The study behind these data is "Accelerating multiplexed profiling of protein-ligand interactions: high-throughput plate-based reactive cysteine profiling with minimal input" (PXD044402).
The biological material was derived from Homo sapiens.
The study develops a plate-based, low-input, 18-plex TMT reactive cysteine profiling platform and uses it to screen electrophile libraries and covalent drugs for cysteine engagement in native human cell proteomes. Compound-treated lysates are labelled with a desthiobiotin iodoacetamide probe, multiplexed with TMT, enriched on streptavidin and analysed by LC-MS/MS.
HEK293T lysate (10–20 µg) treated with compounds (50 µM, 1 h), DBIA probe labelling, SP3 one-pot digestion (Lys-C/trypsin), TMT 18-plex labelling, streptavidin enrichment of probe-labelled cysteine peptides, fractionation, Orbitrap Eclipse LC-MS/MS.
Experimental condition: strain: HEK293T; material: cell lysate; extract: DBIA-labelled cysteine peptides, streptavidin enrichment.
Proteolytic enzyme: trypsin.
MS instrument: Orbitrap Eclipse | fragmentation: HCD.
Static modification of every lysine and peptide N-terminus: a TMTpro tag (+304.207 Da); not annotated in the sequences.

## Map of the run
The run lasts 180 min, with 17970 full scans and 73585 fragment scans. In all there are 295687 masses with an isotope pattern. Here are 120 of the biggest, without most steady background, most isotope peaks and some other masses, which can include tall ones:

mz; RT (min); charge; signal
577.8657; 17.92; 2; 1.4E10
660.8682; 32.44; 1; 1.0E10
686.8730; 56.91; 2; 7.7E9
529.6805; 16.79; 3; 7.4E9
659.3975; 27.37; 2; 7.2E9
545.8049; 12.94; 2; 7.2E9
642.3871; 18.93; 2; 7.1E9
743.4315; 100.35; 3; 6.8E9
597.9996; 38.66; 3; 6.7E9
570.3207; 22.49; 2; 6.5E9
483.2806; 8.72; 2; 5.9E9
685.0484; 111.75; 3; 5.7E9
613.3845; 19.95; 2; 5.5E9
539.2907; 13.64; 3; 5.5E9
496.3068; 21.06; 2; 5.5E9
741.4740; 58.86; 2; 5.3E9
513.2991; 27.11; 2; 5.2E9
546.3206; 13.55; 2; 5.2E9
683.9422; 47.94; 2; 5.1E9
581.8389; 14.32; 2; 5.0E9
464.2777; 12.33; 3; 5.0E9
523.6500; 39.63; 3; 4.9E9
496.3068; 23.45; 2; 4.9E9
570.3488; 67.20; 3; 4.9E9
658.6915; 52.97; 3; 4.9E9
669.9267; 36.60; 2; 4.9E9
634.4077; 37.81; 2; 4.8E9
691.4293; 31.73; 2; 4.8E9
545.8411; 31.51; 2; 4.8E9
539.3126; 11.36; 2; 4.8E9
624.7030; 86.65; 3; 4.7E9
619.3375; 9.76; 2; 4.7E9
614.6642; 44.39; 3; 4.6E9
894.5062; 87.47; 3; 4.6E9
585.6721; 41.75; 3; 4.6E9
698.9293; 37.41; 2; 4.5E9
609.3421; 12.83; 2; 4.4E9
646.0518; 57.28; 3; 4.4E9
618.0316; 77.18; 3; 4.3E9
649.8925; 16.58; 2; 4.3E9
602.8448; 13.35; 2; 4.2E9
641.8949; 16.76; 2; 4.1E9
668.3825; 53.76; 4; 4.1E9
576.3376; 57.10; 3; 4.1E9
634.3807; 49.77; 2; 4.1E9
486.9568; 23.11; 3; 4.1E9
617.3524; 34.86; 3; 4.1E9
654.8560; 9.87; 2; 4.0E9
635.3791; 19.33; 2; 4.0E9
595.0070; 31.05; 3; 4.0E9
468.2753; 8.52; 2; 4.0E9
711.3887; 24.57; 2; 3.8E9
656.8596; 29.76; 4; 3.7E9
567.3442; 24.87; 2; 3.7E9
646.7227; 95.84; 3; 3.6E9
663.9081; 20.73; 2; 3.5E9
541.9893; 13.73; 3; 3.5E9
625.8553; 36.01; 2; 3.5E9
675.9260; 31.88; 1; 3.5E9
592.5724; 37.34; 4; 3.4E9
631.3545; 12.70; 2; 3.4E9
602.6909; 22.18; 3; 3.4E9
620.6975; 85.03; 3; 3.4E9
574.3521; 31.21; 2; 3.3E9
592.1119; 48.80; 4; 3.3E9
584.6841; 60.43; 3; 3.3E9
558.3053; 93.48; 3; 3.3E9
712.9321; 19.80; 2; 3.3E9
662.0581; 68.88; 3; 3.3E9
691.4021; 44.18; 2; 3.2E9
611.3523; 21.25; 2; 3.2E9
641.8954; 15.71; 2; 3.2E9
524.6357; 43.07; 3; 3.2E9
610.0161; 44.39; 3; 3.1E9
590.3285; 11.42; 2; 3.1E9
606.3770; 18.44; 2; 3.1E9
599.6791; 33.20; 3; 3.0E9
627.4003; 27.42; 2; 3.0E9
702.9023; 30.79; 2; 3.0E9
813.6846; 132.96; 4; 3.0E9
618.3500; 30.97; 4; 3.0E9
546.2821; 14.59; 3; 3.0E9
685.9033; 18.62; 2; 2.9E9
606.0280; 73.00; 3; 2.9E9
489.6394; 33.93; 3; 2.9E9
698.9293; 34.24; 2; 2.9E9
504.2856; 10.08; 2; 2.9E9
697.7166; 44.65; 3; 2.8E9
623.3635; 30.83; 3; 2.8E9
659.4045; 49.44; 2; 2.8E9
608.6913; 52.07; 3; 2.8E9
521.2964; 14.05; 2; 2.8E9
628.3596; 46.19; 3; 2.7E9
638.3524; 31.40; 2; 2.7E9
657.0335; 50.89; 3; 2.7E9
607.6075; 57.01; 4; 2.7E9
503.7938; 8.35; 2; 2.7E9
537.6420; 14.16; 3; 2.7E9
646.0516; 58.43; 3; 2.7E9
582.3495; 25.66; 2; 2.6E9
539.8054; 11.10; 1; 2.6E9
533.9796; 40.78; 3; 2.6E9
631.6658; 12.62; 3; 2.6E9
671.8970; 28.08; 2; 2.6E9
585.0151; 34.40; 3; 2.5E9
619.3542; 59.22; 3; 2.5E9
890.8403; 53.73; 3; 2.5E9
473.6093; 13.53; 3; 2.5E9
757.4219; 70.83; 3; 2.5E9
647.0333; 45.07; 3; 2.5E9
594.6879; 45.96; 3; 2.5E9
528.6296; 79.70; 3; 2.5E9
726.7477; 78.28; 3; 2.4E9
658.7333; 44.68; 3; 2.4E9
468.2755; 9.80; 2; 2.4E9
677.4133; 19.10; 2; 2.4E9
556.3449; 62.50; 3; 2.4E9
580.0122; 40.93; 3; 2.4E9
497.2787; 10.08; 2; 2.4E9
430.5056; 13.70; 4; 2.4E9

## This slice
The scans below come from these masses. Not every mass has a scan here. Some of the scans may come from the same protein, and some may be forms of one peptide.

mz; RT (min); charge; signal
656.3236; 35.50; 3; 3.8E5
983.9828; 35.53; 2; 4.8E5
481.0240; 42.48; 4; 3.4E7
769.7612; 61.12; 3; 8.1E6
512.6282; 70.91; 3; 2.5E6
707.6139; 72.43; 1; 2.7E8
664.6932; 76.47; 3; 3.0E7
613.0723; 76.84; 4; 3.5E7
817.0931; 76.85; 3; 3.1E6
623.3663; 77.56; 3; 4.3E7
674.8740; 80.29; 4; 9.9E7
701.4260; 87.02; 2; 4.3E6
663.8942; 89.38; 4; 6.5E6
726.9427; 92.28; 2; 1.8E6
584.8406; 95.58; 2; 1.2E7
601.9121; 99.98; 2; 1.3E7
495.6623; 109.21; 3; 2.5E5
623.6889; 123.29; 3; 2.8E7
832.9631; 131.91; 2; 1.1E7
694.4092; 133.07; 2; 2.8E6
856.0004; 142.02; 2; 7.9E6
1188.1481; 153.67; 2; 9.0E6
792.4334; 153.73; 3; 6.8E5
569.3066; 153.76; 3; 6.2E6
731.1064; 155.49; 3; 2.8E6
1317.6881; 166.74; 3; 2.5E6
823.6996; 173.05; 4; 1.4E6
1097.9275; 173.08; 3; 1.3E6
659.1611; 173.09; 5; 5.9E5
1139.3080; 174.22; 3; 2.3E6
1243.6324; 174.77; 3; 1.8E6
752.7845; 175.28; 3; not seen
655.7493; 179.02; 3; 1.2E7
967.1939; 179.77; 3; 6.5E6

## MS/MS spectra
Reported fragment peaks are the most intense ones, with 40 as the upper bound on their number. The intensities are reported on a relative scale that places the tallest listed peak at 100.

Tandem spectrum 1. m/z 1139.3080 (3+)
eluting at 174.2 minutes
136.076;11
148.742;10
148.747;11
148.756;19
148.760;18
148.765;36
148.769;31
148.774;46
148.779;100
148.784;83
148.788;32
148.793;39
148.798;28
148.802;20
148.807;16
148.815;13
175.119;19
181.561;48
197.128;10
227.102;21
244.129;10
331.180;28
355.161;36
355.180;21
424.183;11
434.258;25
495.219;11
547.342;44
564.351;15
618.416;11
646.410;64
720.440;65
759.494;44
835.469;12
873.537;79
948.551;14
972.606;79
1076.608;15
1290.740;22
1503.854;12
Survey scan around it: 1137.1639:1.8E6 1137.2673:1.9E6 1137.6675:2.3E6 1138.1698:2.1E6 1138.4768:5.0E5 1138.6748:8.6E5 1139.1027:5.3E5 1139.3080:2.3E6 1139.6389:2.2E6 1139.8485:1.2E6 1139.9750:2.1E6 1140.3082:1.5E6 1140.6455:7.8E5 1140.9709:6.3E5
Call: EIVINVPEQSAVTLDNVTLQIDGVLYLR (99%)
From: Stomatin-like protein 2, mitochondrial (STOML2, Q9UJZ1)
Peaks accounted for: imm(Y) at 136.076, y1 at 175.119, int(VP) at 197.128, int(PE) at 227.102, int(PEQ) at 355.161, b1 at 434.258, b2 at 547.342, y4 at 564.351, a3 at 618.416, b3 at 646.410, y6 at 720.440, b4 at 759.494, y7 at 835.469, b5 at 873.537, y8 at 948.551, b6 at 972.606, y9 at 1076.608, y11 at 1290.740, y13 at 1503.854

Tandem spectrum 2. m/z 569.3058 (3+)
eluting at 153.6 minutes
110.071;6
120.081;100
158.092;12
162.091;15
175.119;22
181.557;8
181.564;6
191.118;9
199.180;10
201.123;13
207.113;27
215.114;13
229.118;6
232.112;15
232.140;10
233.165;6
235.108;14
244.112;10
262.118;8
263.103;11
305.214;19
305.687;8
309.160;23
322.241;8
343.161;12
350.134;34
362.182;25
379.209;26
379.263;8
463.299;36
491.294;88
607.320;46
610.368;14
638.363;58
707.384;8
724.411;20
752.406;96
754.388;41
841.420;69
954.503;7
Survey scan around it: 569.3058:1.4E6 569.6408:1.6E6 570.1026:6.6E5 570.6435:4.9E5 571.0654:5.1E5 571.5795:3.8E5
Call: WFNISFDIFGR (99%)
From: Methionine--tRNA ligase, cytoplasmic (MARS1, P56192)
Peaks accounted for: imm(F) at 120.081, y1-NH3 at 158.092, y1 at 175.119, int(IS) at 201.123, int(SF-CO) at 207.113, y2-NH3 at 215.114, int(DI) at 229.118, y2 at 232.140, int(SF) at 235.108, int(FN) at 262.118, int(FD) at 263.103, cleaved tag at 305.214, int(SFD) at 350.134, y3-NH3 at 362.182, y3 at 379.209, a1 at 463.299, b1 at 491.294, y5 at 607.320, a2 at 610.368, b2 at 638.363, a3 at 724.411, b3 at 752.406, y6 at 754.388, y7 at 841.420, y8 at 954.503

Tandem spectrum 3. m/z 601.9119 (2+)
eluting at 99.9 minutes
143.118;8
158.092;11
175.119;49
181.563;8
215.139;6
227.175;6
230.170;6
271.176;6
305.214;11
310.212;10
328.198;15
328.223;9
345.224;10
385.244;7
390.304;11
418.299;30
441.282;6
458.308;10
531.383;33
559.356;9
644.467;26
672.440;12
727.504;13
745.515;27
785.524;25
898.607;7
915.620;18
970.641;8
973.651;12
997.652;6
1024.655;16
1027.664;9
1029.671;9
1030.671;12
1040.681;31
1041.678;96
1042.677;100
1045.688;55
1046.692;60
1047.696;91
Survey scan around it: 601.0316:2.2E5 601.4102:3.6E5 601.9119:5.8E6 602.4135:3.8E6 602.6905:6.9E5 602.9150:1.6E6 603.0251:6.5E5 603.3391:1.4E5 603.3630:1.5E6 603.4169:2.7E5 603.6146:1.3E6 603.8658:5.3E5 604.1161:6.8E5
Call: ILLTLGIR (99%)
From: Cell cycle and apoptosis regulator protein 2 (CCAR2, Q8N163)
Peaks accounted for: y1-NH3 at 158.092, y1 at 175.119, y2-NH3 at 271.176, cleaved tag at 305.214, int(LLT-H2O) at 310.212, y3-NH3 at 328.198, int(LLT) at 328.223, y3 at 345.224, int(LTLG) at 385.244, a1 at 390.304, b1 at 418.299, y4-NH3 at 441.282, y4 at 458.308, b2 at 531.383, y5 at 559.356, b3 at 644.467, y6 at 672.440, b4-H2O at 727.504, b4 at 745.515, y7 at 785.524, b6 at 915.620

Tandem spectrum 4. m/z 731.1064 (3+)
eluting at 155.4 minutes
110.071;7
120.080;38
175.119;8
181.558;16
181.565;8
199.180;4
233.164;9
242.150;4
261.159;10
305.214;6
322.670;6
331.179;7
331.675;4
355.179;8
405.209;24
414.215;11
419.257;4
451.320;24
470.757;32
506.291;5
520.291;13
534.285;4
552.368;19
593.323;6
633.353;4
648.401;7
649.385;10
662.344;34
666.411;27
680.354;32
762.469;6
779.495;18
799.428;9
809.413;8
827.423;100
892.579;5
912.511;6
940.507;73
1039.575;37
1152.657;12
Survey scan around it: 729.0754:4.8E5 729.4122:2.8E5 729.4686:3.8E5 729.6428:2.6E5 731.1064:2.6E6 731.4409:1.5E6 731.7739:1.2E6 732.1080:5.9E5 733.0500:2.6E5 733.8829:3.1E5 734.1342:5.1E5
Call: NSSSFLVLFLINTK (99%)
From: Protein GPR108 (GPR108, Q9NPR9)
Peaks accounted for: imm(F) at 120.080, int(FL-CO) at 233.164, int(FL) at 261.159, cleaved tag at 305.214, b1 at 419.257, y1 at 451.320, b2 at 506.291, y2 at 552.368, b3 at 593.323, y3-H2O at 648.401, y3-NH3 at 649.385, b4-H2O at 662.344, y3 at 666.411, b4 at 680.354, y4-NH3 at 762.469, y4 at 779.495, a5 at 799.428, b5-H2O at 809.413, b5 at 827.423, y5 at 892.579, a6 at 912.511, b6 at 940.507, b7 at 1039.575, b8 at 1152.657

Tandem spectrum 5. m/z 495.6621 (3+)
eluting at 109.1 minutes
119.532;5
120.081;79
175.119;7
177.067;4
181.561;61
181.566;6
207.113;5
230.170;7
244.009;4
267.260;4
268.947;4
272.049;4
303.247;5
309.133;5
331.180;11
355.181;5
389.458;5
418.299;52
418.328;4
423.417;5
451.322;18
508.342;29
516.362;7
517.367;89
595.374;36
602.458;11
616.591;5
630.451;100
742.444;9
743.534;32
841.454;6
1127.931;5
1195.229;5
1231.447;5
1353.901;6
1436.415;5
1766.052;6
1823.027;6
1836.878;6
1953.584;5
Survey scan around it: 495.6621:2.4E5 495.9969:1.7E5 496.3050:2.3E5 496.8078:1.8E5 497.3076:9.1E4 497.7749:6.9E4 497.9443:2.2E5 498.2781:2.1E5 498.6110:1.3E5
Call: LVLLFSGK (99%)
From: Phosphomevalonate kinase (PMVK, Q15126)
Peaks accounted for: imm(F) at 120.081, b1 at 418.299, y1 at 451.322, y2 at 508.342, b2 at 517.367, y3 at 595.374, a3 at 602.458, b3 at 630.451, y4 at 742.444, b4 at 743.534

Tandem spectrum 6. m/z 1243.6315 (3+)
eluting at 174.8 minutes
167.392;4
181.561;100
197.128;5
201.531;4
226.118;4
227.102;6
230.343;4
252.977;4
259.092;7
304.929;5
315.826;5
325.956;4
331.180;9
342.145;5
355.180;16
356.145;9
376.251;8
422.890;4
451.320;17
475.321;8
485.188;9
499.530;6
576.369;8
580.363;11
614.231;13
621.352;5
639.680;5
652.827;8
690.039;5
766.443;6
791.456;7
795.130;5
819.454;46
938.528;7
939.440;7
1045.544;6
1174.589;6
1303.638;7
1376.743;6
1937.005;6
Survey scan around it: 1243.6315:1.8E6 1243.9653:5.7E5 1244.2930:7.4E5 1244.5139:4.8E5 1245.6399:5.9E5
Call: AVTNEPEEEELATLSEEEIAMAVTAWEK picked at isotope +1 (90%)
From: Methionine--tRNA ligase, cytoplasmic (MARS1, P56192)
Peaks accounted for: int(EPE) at 356.145, b1 at 376.251, y1 at 451.320, b2 at 475.321, int(EPEE) at 485.188, b3 at 576.369, y2 at 580.363, int(PEEEE) at 614.231, y3 at 766.443, a5 at 791.456, b5 at 819.454, y5 at 938.528, b7 at 1045.544, b8 at 1174.589, b9 at 1303.638

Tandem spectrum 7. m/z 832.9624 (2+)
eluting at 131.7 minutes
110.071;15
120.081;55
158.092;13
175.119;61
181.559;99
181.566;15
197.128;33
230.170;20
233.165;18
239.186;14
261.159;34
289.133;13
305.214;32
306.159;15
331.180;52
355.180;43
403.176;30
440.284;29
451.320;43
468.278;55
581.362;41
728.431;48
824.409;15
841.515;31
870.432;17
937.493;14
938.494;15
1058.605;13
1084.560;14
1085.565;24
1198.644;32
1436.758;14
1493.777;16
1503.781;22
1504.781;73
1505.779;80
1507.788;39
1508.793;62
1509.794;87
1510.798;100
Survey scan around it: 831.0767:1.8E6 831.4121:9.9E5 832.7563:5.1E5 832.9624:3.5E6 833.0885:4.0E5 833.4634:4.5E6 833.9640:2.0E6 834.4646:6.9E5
Call: YLFIFSVANMR (99%)
From: mRNA turnover protein 4 homolog (MRTO4, Q9UKD2)
Peaks accounted for: imm(F) at 120.081, y1-NH3 at 158.092, y1 at 175.119, y2-NH3 at 289.133, cleaved tag at 305.214, y2 at 306.159, y3-NH3 at 403.176, a1 at 440.284, b1 at 468.278, b2 at 581.362, b3 at 728.431, y7 at 824.409, b4 at 841.515, y8 at 937.493, y8 iso1 at 938.494, y9 at 1084.560

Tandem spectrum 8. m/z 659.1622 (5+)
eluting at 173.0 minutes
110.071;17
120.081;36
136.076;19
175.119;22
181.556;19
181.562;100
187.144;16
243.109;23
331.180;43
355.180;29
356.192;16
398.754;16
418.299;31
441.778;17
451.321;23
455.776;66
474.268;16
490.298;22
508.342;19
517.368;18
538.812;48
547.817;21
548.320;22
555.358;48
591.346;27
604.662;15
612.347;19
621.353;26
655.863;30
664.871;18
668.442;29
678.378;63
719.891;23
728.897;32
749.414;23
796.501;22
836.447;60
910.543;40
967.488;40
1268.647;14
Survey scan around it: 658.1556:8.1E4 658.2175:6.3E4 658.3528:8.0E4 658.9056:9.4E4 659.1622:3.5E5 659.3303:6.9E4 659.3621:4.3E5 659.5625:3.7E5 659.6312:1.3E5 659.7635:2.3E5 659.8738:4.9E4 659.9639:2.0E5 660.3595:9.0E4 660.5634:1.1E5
Call: LHIQNPSFSQINQLVSTIMSASTTTLR (99%)
From: Tubulin gamma-2 chain (TUBG2, Q9NRH3) (or a close relative)
Peaks accounted for: imm(H) at 110.071, imm(F) at 120.081, y1 at 175.119, int(QN) at 243.109, y6-NH3^2 at 331.180, int(IQN) at 356.192, b4^2 at 398.754, b1 at 418.299, b5^2 at 455.776, y4 at 490.298, b7-H2O^2 at 538.812, b7^2 at 547.817, b7^2 iso1 at 548.320, b2 at 555.358, y5 at 591.346, b8-H2O^2 at 612.347, b8^2 at 621.353, b9-H2O^2 at 655.863, b9^2 at 664.871, b3 at 668.442, y6 at 678.378, b10-H2O^2 at 719.891, b10^2 at 728.897, y7 at 749.414, b4 at 796.501, y8 at 836.447, b5 at 910.543, y9 at 967.488, y12 at 1268.647

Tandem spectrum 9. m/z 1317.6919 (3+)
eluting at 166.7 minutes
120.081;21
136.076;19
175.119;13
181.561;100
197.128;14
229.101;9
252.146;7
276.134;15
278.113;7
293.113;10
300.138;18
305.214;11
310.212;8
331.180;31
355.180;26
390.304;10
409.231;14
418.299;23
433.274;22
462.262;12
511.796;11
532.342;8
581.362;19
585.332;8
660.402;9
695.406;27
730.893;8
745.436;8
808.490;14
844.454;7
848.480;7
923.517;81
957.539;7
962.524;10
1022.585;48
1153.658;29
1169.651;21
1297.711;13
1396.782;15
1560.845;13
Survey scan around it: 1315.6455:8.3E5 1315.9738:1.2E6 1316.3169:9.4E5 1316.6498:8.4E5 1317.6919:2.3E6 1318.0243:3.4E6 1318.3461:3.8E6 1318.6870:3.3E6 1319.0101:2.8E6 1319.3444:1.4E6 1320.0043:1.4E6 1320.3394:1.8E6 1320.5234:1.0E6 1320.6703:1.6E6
Call: LYNLDVFQYELYNPMALYGSVPVLLAHNPHR (90%)
From: Neutral alpha-glucosidase AB (GANAB, Q14697)
Peaks accounted for: imm(F) at 120.081, imm(Y) at 136.076, y1 at 175.119, int(VP) at 197.128, int(PM) at 229.101, int(FQ) at 276.134, int(YN) at 278.113, int(YE) at 293.113, int(PMA) at 300.138, cleaved tag at 305.214, int(PVL) at 310.212, a1 at 390.304, y3 at 409.231, b1 at 418.299, b2 at 581.362, b3 at 695.406, b4 at 808.490, y7 at 844.454, b5 at 923.517, y8 at 957.539, b6 at 1022.585, y10 at 1153.658, b7 at 1169.651, b8 at 1297.711, y13 at 1396.782

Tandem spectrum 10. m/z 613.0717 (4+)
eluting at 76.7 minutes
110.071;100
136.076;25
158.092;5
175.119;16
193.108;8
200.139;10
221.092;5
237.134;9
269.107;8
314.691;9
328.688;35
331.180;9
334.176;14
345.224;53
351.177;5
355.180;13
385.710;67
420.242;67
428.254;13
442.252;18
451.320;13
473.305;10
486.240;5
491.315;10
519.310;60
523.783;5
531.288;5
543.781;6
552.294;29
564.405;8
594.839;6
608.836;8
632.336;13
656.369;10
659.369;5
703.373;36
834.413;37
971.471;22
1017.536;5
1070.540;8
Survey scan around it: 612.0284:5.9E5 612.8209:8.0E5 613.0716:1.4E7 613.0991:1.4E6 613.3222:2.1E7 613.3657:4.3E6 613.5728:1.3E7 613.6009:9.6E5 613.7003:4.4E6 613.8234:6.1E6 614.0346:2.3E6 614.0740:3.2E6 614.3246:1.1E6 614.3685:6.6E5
Call: DVHNIYGLYVHMATADGLR (99%)
From: Neutral alpha-glucosidase AB (GANAB, Q14697)
Peaks accounted for: imm(H) at 110.071, imm(Y) at 136.076, y1-NH3 at 158.092, y1 at 175.119, int(YG) at 221.092, int(VH) at 237.134, int(HM) at 269.107, b3^2 at 328.688, int(IYG) at 334.176, y3 at 345.224, int(VHN) at 351.177, b4^2 at 385.710, b1 at 420.242, b5^2 at 442.252, y9^2 at 486.240, a2 at 491.315, b2 at 519.310, b6^2 at 523.783, y5 at 531.288, b7-NH3^2 at 543.781, b7^2 at 552.294, b8^2 at 608.836, y6 at 632.336, b3 at 656.369, y7 at 703.373, y8 at 834.413, y9 at 971.471, y10 at 1070.540

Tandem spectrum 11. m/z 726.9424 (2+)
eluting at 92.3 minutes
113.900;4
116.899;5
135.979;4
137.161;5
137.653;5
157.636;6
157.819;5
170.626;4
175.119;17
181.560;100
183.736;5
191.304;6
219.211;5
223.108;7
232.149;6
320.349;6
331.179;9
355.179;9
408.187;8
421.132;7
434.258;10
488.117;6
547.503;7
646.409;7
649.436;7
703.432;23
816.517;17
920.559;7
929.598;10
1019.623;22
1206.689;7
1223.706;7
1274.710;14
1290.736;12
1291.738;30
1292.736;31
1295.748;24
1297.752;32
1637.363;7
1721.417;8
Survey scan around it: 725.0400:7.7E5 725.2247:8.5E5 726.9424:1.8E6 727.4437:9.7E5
Call: EVLGILVSYR (95%)
From: Beta-arrestin-2 (ARRB2, P32121)
Peaks accounted for: y1 at 175.119, y3-NH3 at 408.187, b1 at 434.258, b3 at 646.409, b4 at 703.432, b5 at 816.517, y8 at 920.559, b6 at 929.598, y9 at 1019.623

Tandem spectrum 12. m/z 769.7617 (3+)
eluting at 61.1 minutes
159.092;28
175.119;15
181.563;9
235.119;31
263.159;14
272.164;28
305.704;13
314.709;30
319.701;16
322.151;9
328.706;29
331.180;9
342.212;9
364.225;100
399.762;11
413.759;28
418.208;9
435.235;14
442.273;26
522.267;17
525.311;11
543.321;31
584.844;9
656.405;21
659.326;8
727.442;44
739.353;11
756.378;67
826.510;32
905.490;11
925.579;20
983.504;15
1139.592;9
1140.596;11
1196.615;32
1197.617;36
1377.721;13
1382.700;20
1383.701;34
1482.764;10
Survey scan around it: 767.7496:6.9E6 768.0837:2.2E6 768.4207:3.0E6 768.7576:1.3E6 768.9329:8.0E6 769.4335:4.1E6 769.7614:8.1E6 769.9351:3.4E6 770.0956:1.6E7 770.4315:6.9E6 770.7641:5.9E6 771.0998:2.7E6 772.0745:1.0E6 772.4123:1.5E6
Call: HTIAVVWGGVNIPHSPYR (99%)
From: Filamin-B (FLNB, O75369)
Peaks accounted for: imm(W) at 159.092, y1 at 175.119, int(PH) at 235.119, b2-H2O^2 at 263.159, b2^2 at 272.164, b3-H2O^2 at 319.701, int(PHS) at 322.151, b3^2 at 328.706, b4^2 at 364.225, b5^2 at 413.759, y3-NH3 at 418.208, y3 at 435.235, b1 at 442.273, y4 at 522.267, b2-H2O at 525.311, b2 at 543.321, b8^2 at 584.844, b3 at 656.405, y5 at 659.326, b4 at 727.442, y6-NH3 at 739.353, y6 at 756.378, b5 at 826.510, b6 at 925.579, y8 at 983.504, y10 at 1139.592, y10 iso1 at 1140.596, y11 at 1196.615, y11 iso1 at 1197.617, y12 at 1382.700, y12 iso1 at 1383.701

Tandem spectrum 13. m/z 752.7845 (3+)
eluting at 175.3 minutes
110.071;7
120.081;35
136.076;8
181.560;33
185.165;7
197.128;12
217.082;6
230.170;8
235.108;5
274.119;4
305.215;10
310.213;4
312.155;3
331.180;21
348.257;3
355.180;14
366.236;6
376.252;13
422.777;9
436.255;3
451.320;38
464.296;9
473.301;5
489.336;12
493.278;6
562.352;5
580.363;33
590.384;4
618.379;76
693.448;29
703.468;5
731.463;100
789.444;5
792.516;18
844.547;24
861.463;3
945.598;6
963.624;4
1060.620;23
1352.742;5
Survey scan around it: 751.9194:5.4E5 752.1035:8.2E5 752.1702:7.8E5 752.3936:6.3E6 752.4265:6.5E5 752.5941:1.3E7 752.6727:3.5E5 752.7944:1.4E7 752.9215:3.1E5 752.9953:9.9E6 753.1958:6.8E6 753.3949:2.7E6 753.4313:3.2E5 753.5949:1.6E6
Call: ALEIITDFSGIVLEK (99%)
From: General transcription factor 3C polypeptide 3 (GTF3C3, Q9Y5Q9)
Peaks accounted for: imm(F) at 120.081, int(TD) at 217.082, int(FS) at 235.108, cleaved tag at 305.215, a1 at 348.257, b1 at 376.252, y1 at 451.320, y6-NH3^2 at 473.301, b2 at 489.336, y2-H2O at 562.352, y2 at 580.363, a3 at 590.384, b3 at 618.379, y3 at 693.448, a4 at 703.468, b4 at 731.463, y4 at 792.516, b5 at 844.547, b6 at 945.598, b7 at 1060.620

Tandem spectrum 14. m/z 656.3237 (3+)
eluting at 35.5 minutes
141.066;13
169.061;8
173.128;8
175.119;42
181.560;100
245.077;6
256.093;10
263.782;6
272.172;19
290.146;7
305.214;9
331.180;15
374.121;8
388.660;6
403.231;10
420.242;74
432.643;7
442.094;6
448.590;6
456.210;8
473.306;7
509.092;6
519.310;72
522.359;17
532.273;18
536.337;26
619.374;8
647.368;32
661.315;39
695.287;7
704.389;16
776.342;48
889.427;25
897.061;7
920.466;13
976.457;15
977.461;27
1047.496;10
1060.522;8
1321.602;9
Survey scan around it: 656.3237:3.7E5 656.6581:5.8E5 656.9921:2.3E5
Call: DVQGTDASLDEELDR (99%)
From: Stomatin-like protein 2, mitochondrial (STOML2, Q9UJZ1)
Peaks accounted for: y1 at 175.119, int(DE) at 245.077, y2 at 290.146, cleaved tag at 305.214, int(DEE) at 374.121, y3 at 403.231, b1 at 420.242, b2 at 519.310, y4 at 532.273, a3 at 619.374, b3 at 647.368, y5 at 661.315, b4 at 704.389, y6 at 776.342, y7 at 889.427, b6 at 920.466, y8 at 976.457, y9 at 1047.496, b8-H2O at 1060.522

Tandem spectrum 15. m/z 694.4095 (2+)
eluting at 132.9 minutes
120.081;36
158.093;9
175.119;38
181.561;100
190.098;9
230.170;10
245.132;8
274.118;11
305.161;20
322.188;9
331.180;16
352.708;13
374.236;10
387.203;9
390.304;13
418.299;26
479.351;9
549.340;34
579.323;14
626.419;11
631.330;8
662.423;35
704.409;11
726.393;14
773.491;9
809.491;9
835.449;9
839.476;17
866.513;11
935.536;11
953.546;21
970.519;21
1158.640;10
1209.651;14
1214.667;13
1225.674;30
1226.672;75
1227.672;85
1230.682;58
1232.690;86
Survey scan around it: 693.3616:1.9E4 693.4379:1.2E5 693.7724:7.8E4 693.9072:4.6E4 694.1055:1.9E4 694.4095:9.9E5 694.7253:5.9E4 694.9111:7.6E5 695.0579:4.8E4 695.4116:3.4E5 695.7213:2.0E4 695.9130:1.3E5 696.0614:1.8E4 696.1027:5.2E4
Call: LMLFGSIFR (99%)
From: Putative ATP-dependent RNA helicase DHX57 (DHX57, Q6P158)
Peaks accounted for: imm(F) at 120.081, y1-NH3 at 158.093, y1 at 175.119, y2-NH3 at 305.161, y2 at 322.188, a1 at 390.304, b1 at 418.299, b2 at 549.340, y5 at 579.323, b3 at 662.423, y6 at 726.393, b4 at 809.491, y7 at 839.476, b5 at 866.513, b6-H2O at 935.536, b6 at 953.546, y8 at 970.519

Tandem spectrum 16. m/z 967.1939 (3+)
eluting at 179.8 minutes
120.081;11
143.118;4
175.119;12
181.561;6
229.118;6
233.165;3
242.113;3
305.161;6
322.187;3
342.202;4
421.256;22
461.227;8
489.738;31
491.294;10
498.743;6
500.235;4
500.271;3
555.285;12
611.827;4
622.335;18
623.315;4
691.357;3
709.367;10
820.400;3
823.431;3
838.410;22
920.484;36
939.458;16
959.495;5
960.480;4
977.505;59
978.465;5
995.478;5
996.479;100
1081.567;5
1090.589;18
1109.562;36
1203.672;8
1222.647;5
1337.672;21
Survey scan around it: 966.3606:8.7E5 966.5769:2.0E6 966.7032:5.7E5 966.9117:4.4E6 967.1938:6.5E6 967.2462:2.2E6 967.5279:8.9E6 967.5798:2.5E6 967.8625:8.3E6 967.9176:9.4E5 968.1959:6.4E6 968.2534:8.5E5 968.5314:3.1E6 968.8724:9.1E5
Call: WMSETGIIDVFLLLGPSISDVFR (99%)
From: Neutral alpha-glucosidase AB (GANAB, Q14697)
Peaks accounted for: imm(F) at 120.081, y1 at 175.119, int(ID) at 229.118, int(GPS) at 242.113, y2-NH3 at 305.161, y2 at 322.187, int(IID) at 342.202, y3 at 421.256, b1 at 491.294, int(PSISD) at 500.235, b2 at 622.335, y5 at 623.315, b3-H2O at 691.357, b3 at 709.367, b4-H2O at 820.400, y7 at 823.431, b4 at 838.410, y8 at 920.484, b5 at 939.458, y9-H2O at 959.495, y9-NH3 at 960.480, y9 at 977.505, b6-H2O at 978.465, b6 at 996.479, a7 at 1081.567, y10 at 1090.589, b7 at 1109.562, y11 at 1203.672, b8 at 1222.647, b9 at 1337.672

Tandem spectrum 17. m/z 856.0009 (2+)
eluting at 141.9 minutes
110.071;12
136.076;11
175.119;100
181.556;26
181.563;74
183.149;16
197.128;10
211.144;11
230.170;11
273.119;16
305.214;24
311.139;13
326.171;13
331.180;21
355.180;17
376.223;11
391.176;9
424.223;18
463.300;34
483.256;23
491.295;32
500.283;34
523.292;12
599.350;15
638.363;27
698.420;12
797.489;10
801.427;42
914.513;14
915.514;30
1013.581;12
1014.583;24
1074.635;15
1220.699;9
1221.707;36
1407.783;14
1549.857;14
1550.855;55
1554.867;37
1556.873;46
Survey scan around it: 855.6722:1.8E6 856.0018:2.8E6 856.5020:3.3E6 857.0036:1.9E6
Call: WFYIVVVPIDR (99%)
From: Receptor-type tyrosine-protein phosphatase F (PTPRF, P10586)
Peaks accounted for: imm(Y) at 136.076, y1 at 175.119, int(PI-CO) at 183.149, int(VP) at 197.128, int(PI) at 211.144, y2-NH3 at 273.119, cleaved tag at 305.214, int(FY) at 311.139, int(PID) at 326.171, int(YIV) at 376.223, int(FYI) at 424.223, a1 at 463.300, y4-NH3 at 483.256, b1 at 491.295, y4 at 500.283, int(FYIV) at 523.292, y5 at 599.350, b2 at 638.363, y6 at 698.420, y7 at 797.489, b3 at 801.427, b4 at 914.513, b5 at 1013.581, y10 at 1220.699

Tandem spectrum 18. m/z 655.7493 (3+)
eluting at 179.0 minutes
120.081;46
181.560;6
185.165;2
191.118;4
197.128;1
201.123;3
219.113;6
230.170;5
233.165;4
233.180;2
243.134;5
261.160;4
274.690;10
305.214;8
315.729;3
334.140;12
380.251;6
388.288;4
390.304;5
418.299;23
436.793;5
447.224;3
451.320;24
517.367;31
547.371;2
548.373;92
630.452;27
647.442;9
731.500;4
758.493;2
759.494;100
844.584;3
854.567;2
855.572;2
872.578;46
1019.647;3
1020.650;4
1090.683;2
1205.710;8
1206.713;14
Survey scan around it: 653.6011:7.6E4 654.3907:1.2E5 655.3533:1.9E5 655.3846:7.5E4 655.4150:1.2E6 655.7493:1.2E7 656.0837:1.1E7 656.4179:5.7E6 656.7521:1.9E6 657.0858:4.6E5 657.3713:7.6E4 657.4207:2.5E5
Call: IVLELFADIVPK (99%)
From: Peptidyl-prolyl cis-trans isomerase D (PPID, Q08752)
Peaks accounted for: imm(F) at 120.081, int(FA-CO) at 191.118, int(VP) at 197.128, int(FA) at 219.113, int(LF-CO) at 233.165, int(LE) at 243.134, int(LF) at 261.160, y2^2 at 274.690, cleaved tag at 305.214, int(FAD) at 334.140, a1 at 390.304, b1 at 418.299, int(LFAD) at 447.224, y1 at 451.320, b2 at 517.367, y2 at 548.373, b3 at 630.452, y3 at 647.442, a4 at 731.500, b4 at 759.494, a5 at 844.584, b5-H2O at 854.567, b5 at 872.578, b6 at 1019.647, b7 at 1090.683, b8 at 1205.710

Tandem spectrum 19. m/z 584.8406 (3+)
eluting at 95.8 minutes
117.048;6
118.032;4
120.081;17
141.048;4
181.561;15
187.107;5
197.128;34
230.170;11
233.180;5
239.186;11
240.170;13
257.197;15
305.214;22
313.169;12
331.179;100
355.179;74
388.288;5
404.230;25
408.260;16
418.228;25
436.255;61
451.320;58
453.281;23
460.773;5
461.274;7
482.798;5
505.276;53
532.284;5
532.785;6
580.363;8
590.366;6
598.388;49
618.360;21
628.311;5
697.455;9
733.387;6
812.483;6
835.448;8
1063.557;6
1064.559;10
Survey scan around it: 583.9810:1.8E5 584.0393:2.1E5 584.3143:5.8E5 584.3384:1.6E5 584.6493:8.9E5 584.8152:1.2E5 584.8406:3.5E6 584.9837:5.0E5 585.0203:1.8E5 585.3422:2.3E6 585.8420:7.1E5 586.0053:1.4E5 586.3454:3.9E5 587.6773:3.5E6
Call: unassigned

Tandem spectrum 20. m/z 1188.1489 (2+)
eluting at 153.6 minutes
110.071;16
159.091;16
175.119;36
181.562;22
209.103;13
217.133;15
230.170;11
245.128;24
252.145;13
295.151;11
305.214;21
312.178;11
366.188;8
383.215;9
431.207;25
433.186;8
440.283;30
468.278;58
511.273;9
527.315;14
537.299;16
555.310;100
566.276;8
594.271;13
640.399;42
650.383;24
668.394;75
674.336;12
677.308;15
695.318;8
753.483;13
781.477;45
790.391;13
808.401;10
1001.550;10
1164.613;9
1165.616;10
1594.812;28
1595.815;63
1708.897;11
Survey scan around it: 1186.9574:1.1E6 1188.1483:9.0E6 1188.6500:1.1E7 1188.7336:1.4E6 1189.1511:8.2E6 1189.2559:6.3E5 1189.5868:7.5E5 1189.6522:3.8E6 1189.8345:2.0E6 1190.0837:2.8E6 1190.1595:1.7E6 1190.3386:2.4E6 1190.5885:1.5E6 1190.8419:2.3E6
Call: YSLLPFWYTLLYQAHR (99%)
From: Neutral alpha-glucosidase AB (GANAB, Q14697)
Peaks accounted for: imm(H) at 110.071, imm(W) at 159.091, y1 at 175.119, int(AH) at 209.103, int(PF-CO) at 217.133, int(PF) at 245.128, y2-NH3 at 295.151, cleaved tag at 305.214, y2 at 312.178, y3-NH3 at 366.188, y3 at 383.215, int(PFW) at 431.207, a1 at 440.283, b1 at 468.278, y4 at 511.273, a2 at 527.315, b2-H2O at 537.299, b2 at 555.310, int(PFWY) at 594.271, a3 at 640.399, b3-H2O at 650.383, b3 at 668.394, y5 at 674.336, int(PFWYT) at 695.318, a4 at 753.483, b4 at 781.477, int(PFWYTL) at 808.401, y8 at 1001.550, y9 at 1164.613, y9 iso1 at 1165.616, y12 at 1594.812

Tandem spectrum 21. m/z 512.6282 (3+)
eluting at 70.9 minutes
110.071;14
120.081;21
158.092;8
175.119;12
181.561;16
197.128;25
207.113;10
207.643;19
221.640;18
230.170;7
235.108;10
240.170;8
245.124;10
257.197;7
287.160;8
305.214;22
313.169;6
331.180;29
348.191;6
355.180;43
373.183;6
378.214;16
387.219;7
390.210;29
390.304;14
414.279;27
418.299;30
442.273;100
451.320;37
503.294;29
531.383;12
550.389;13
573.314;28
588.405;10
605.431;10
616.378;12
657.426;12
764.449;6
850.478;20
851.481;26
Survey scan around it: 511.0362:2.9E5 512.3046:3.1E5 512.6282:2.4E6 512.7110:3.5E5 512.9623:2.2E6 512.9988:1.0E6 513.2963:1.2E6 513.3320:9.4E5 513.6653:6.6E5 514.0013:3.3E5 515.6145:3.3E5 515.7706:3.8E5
Call: HMISFLLGASR (99%)
From: Ubiquitin carboxyl-terminal hydrolase 24 (USP24, Q9UPU5)
Peaks accounted for: imm(H) at 110.071, imm(F) at 120.081, y1-NH3 at 158.092, y1 at 175.119, int(SF-CO) at 207.113, b1^2 at 221.640, int(SF) at 235.108, y2-NH3 at 245.124, b2^2 at 287.160, cleaved tag at 305.214, int(ISF) at 348.191, y4-NH3 at 373.183, b4-H2O^2 at 378.214, b4^2 at 387.219, y4 at 390.210, a1 at 414.279, b1 at 442.273, y5 at 503.294, b2 at 573.314, y6 at 616.378, y8 at 850.478

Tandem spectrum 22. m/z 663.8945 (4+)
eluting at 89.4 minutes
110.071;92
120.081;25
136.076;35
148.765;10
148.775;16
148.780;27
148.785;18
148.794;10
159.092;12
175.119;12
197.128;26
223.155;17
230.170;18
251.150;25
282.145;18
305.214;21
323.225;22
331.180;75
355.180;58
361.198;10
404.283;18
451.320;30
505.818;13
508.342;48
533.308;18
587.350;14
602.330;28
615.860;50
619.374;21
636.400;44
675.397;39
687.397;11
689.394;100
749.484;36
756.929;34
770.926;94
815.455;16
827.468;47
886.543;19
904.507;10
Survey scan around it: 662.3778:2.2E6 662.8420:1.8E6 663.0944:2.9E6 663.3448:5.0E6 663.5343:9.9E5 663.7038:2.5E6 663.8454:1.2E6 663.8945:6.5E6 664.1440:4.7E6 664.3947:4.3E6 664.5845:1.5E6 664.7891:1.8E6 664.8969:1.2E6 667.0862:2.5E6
Call: KWSYGFYLIHLQGK (99%)
From: Isoform 2 of Guanine nucleotide exchange factor VAV2 (VAV2, P52735-2) (or a close relative)
Peaks accounted for: imm(H) at 110.071, imm(F) at 120.081, imm(Y) at 136.076, imm(W) at 159.092, int(IH-CO) at 223.155, int(IH) at 251.150, cleaved tag at 305.214, y1 at 451.320, b3^2 at 505.818, y2 at 508.342, b4^2 at 587.350, b5^2 at 615.860, y3-NH3 at 619.374, y3 at 636.400, b6^2 at 689.394, y4 at 749.484, b7^2 at 770.926, b8^2 at 827.468, y5 at 886.543

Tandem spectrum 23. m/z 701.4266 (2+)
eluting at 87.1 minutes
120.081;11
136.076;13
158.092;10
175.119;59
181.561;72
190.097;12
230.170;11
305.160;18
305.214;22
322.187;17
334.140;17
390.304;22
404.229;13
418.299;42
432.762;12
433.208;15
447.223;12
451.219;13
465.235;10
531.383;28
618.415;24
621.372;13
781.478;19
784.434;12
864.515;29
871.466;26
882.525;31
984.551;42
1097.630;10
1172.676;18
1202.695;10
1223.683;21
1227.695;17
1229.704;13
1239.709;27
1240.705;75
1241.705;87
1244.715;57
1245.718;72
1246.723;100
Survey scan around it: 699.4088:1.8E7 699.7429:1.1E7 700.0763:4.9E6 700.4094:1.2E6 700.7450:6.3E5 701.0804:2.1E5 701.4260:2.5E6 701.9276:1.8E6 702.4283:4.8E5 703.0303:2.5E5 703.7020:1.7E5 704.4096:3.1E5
Call: IISYTVVFR (99%)
From: Receptor-type tyrosine-protein phosphatase F (PTPRF, P10586)
Peaks accounted for: imm(F) at 120.081, imm(Y) at 136.076, y1-NH3 at 158.092, y1 at 175.119, y2-NH3 at 305.160, cleaved tag at 305.214, y2 at 322.187, a1 at 390.304, y3-NH3 at 404.229, b1 at 418.299, int(SYTV) at 451.219, int(ISYT) at 465.235, b2 at 531.383, b3 at 618.415, y5 at 621.372, b4 at 781.478, y6 at 784.434, b5-H2O at 864.515, y7 at 871.466, b5 at 882.525, y8 at 984.551

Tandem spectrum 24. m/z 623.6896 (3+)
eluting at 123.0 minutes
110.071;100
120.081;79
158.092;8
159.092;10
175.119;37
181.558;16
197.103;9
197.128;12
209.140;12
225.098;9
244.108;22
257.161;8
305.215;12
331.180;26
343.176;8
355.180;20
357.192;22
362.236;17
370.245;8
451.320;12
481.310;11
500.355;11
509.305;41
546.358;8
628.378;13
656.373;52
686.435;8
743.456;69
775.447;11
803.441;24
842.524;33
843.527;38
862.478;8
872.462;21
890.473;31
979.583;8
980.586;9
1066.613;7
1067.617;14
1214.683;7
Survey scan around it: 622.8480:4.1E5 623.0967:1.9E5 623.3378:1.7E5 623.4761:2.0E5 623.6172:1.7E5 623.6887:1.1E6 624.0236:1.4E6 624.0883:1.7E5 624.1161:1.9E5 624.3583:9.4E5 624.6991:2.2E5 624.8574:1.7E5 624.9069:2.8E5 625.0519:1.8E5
Call: GFFFSHVGWLLVR (99%)
From: Stearoyl-CoA desaturase (SCD, O00767)
Peaks accounted for: imm(H) at 110.071, imm(F) at 120.081, y1-NH3 at 158.092, imm(W) at 159.092, y1 at 175.119, int(SH-CO) at 197.103, int(SH) at 225.098, int(GW) at 244.108, y2-NH3 at 257.161, cleaved tag at 305.215, int(VGW) at 343.176, int(GWL) at 357.192, b1 at 362.236, y3-NH3 at 370.245, a2 at 481.310, y4 at 500.355, b2 at 509.305, a3 at 628.378, b3 at 656.373, y5 at 686.435, y6 at 743.456, a4 at 775.447, b4 at 803.441, y7 at 842.524, a5 at 862.478, b5-H2O at 872.462, b5 at 890.473, y8 at 979.583, y8 iso1 at 980.586, y9 at 1066.613

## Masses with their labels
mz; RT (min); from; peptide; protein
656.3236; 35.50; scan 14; DVQGTDASLDEELDR; STOML2
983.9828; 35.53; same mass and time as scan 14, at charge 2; DVQGTDASLDEELDR; STOML2
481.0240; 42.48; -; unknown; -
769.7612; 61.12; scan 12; HTIAVVWGGVNIPHSPYR; FLNB
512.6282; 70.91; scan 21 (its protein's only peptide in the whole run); HMISFLLGASR; USP24 (rests on one peptide)
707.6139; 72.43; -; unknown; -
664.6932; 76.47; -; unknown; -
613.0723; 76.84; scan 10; DVHNIYGLYVHMATADGLR; GANAB
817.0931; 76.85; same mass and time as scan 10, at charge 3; DVHNIYGLYVHMATADGLR; GANAB
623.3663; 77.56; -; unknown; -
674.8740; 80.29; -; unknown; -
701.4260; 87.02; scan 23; IISYTVVFR; PTPRF
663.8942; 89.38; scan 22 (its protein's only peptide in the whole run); KWSYGFYLIHLQGK; VAV2 (or a close relative) (rests on one peptide)
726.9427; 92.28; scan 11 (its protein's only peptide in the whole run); EVLGILVSYR; ARRB2 (rests on one peptide)
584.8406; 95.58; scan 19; unknown; -
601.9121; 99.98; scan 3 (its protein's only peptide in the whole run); ILLTLGIR; CCAR2 (rests on one peptide)
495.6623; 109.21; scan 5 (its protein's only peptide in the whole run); LVLLFSGK; PMVK (rests on one peptide)
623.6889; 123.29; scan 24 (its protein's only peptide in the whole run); GFFFSHVGWLLVR; SCD (rests on one peptide)
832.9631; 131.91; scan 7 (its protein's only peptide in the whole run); YLFIFSVANMR; MRTO4 (rests on one peptide)
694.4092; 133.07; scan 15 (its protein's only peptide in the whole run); LMLFGSIFR; DHX57 (rests on one peptide)
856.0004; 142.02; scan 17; WFYIVVVPIDR; PTPRF
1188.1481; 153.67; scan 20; YSLLPFWYTLLYQAHR; GANAB
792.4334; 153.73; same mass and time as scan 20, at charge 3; YSLLPFWYTLLYQAHR; GANAB
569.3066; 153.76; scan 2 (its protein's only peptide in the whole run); WFNISFDIFGR; MARS1 (rests on one peptide)
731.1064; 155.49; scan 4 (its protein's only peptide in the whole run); NSSSFLVLFLINTK; GPR108 (rests on one peptide)
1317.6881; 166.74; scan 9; LYNLDVFQYELYNPMALYGSVPVLLAHNPHR; GANAB
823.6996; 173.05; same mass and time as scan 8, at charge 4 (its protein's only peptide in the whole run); LHIQNPSFSQINQLVSTIMSASTTTLR; TUBG2 (or a close relative) (rests on one peptide)
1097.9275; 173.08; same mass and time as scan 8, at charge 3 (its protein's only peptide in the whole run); LHIQNPSFSQINQLVSTIMSASTTTLR; TUBG2 (or a close relative) (rests on one peptide)
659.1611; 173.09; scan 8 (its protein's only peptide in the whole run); LHIQNPSFSQINQLVSTIMSASTTTLR; TUBG2 (or a close relative) (rests on one peptide)
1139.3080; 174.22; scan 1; EIVINVPEQSAVTLDNVTLQIDGVLYLR; STOML2
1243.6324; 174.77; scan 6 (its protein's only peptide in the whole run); AVTNEPEEEELATLSEEEIAMAVTAWEK picked at isotope +1; MARS1 (rests on one peptide)
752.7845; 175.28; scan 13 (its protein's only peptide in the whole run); ALEIITDFSGIVLEK; GTF3C3 (rests on one peptide)
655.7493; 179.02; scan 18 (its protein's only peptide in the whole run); IVLELFADIVPK; PPID (rests on one peptide)
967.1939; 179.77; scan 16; WMSETGIIDVFLLLGPSISDVFR; GANAB

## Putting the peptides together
- Scans 1 and 14: 2 peptides of Stomatin-like protein 2, mitochondrial (STOML2, Q9UJZ1). These scans cover residues 81-108 and 338-352 of its 356 residues.
- Scans 2 and 6: 2 peptides of Methionine--tRNA ligase, cytoplasmic (MARS1, P56192). These scans cover residues 215-242 and 346-356 of its 900 residues.
- Scans 9, 10, 16 and 20: 4 peptides of Neutral alpha-glucosidase AB (GANAB, Q14697). These scans cover residues 279-309, 355-377, 570-588 and 705-720 of its 944 residues.
- Scans 17 and 23: 2 peptides of Receptor-type tyrosine-protein phosphatase F (PTPRF, P10586). These scans cover residues 948-956 and 1131-1141 of its 1907 residues.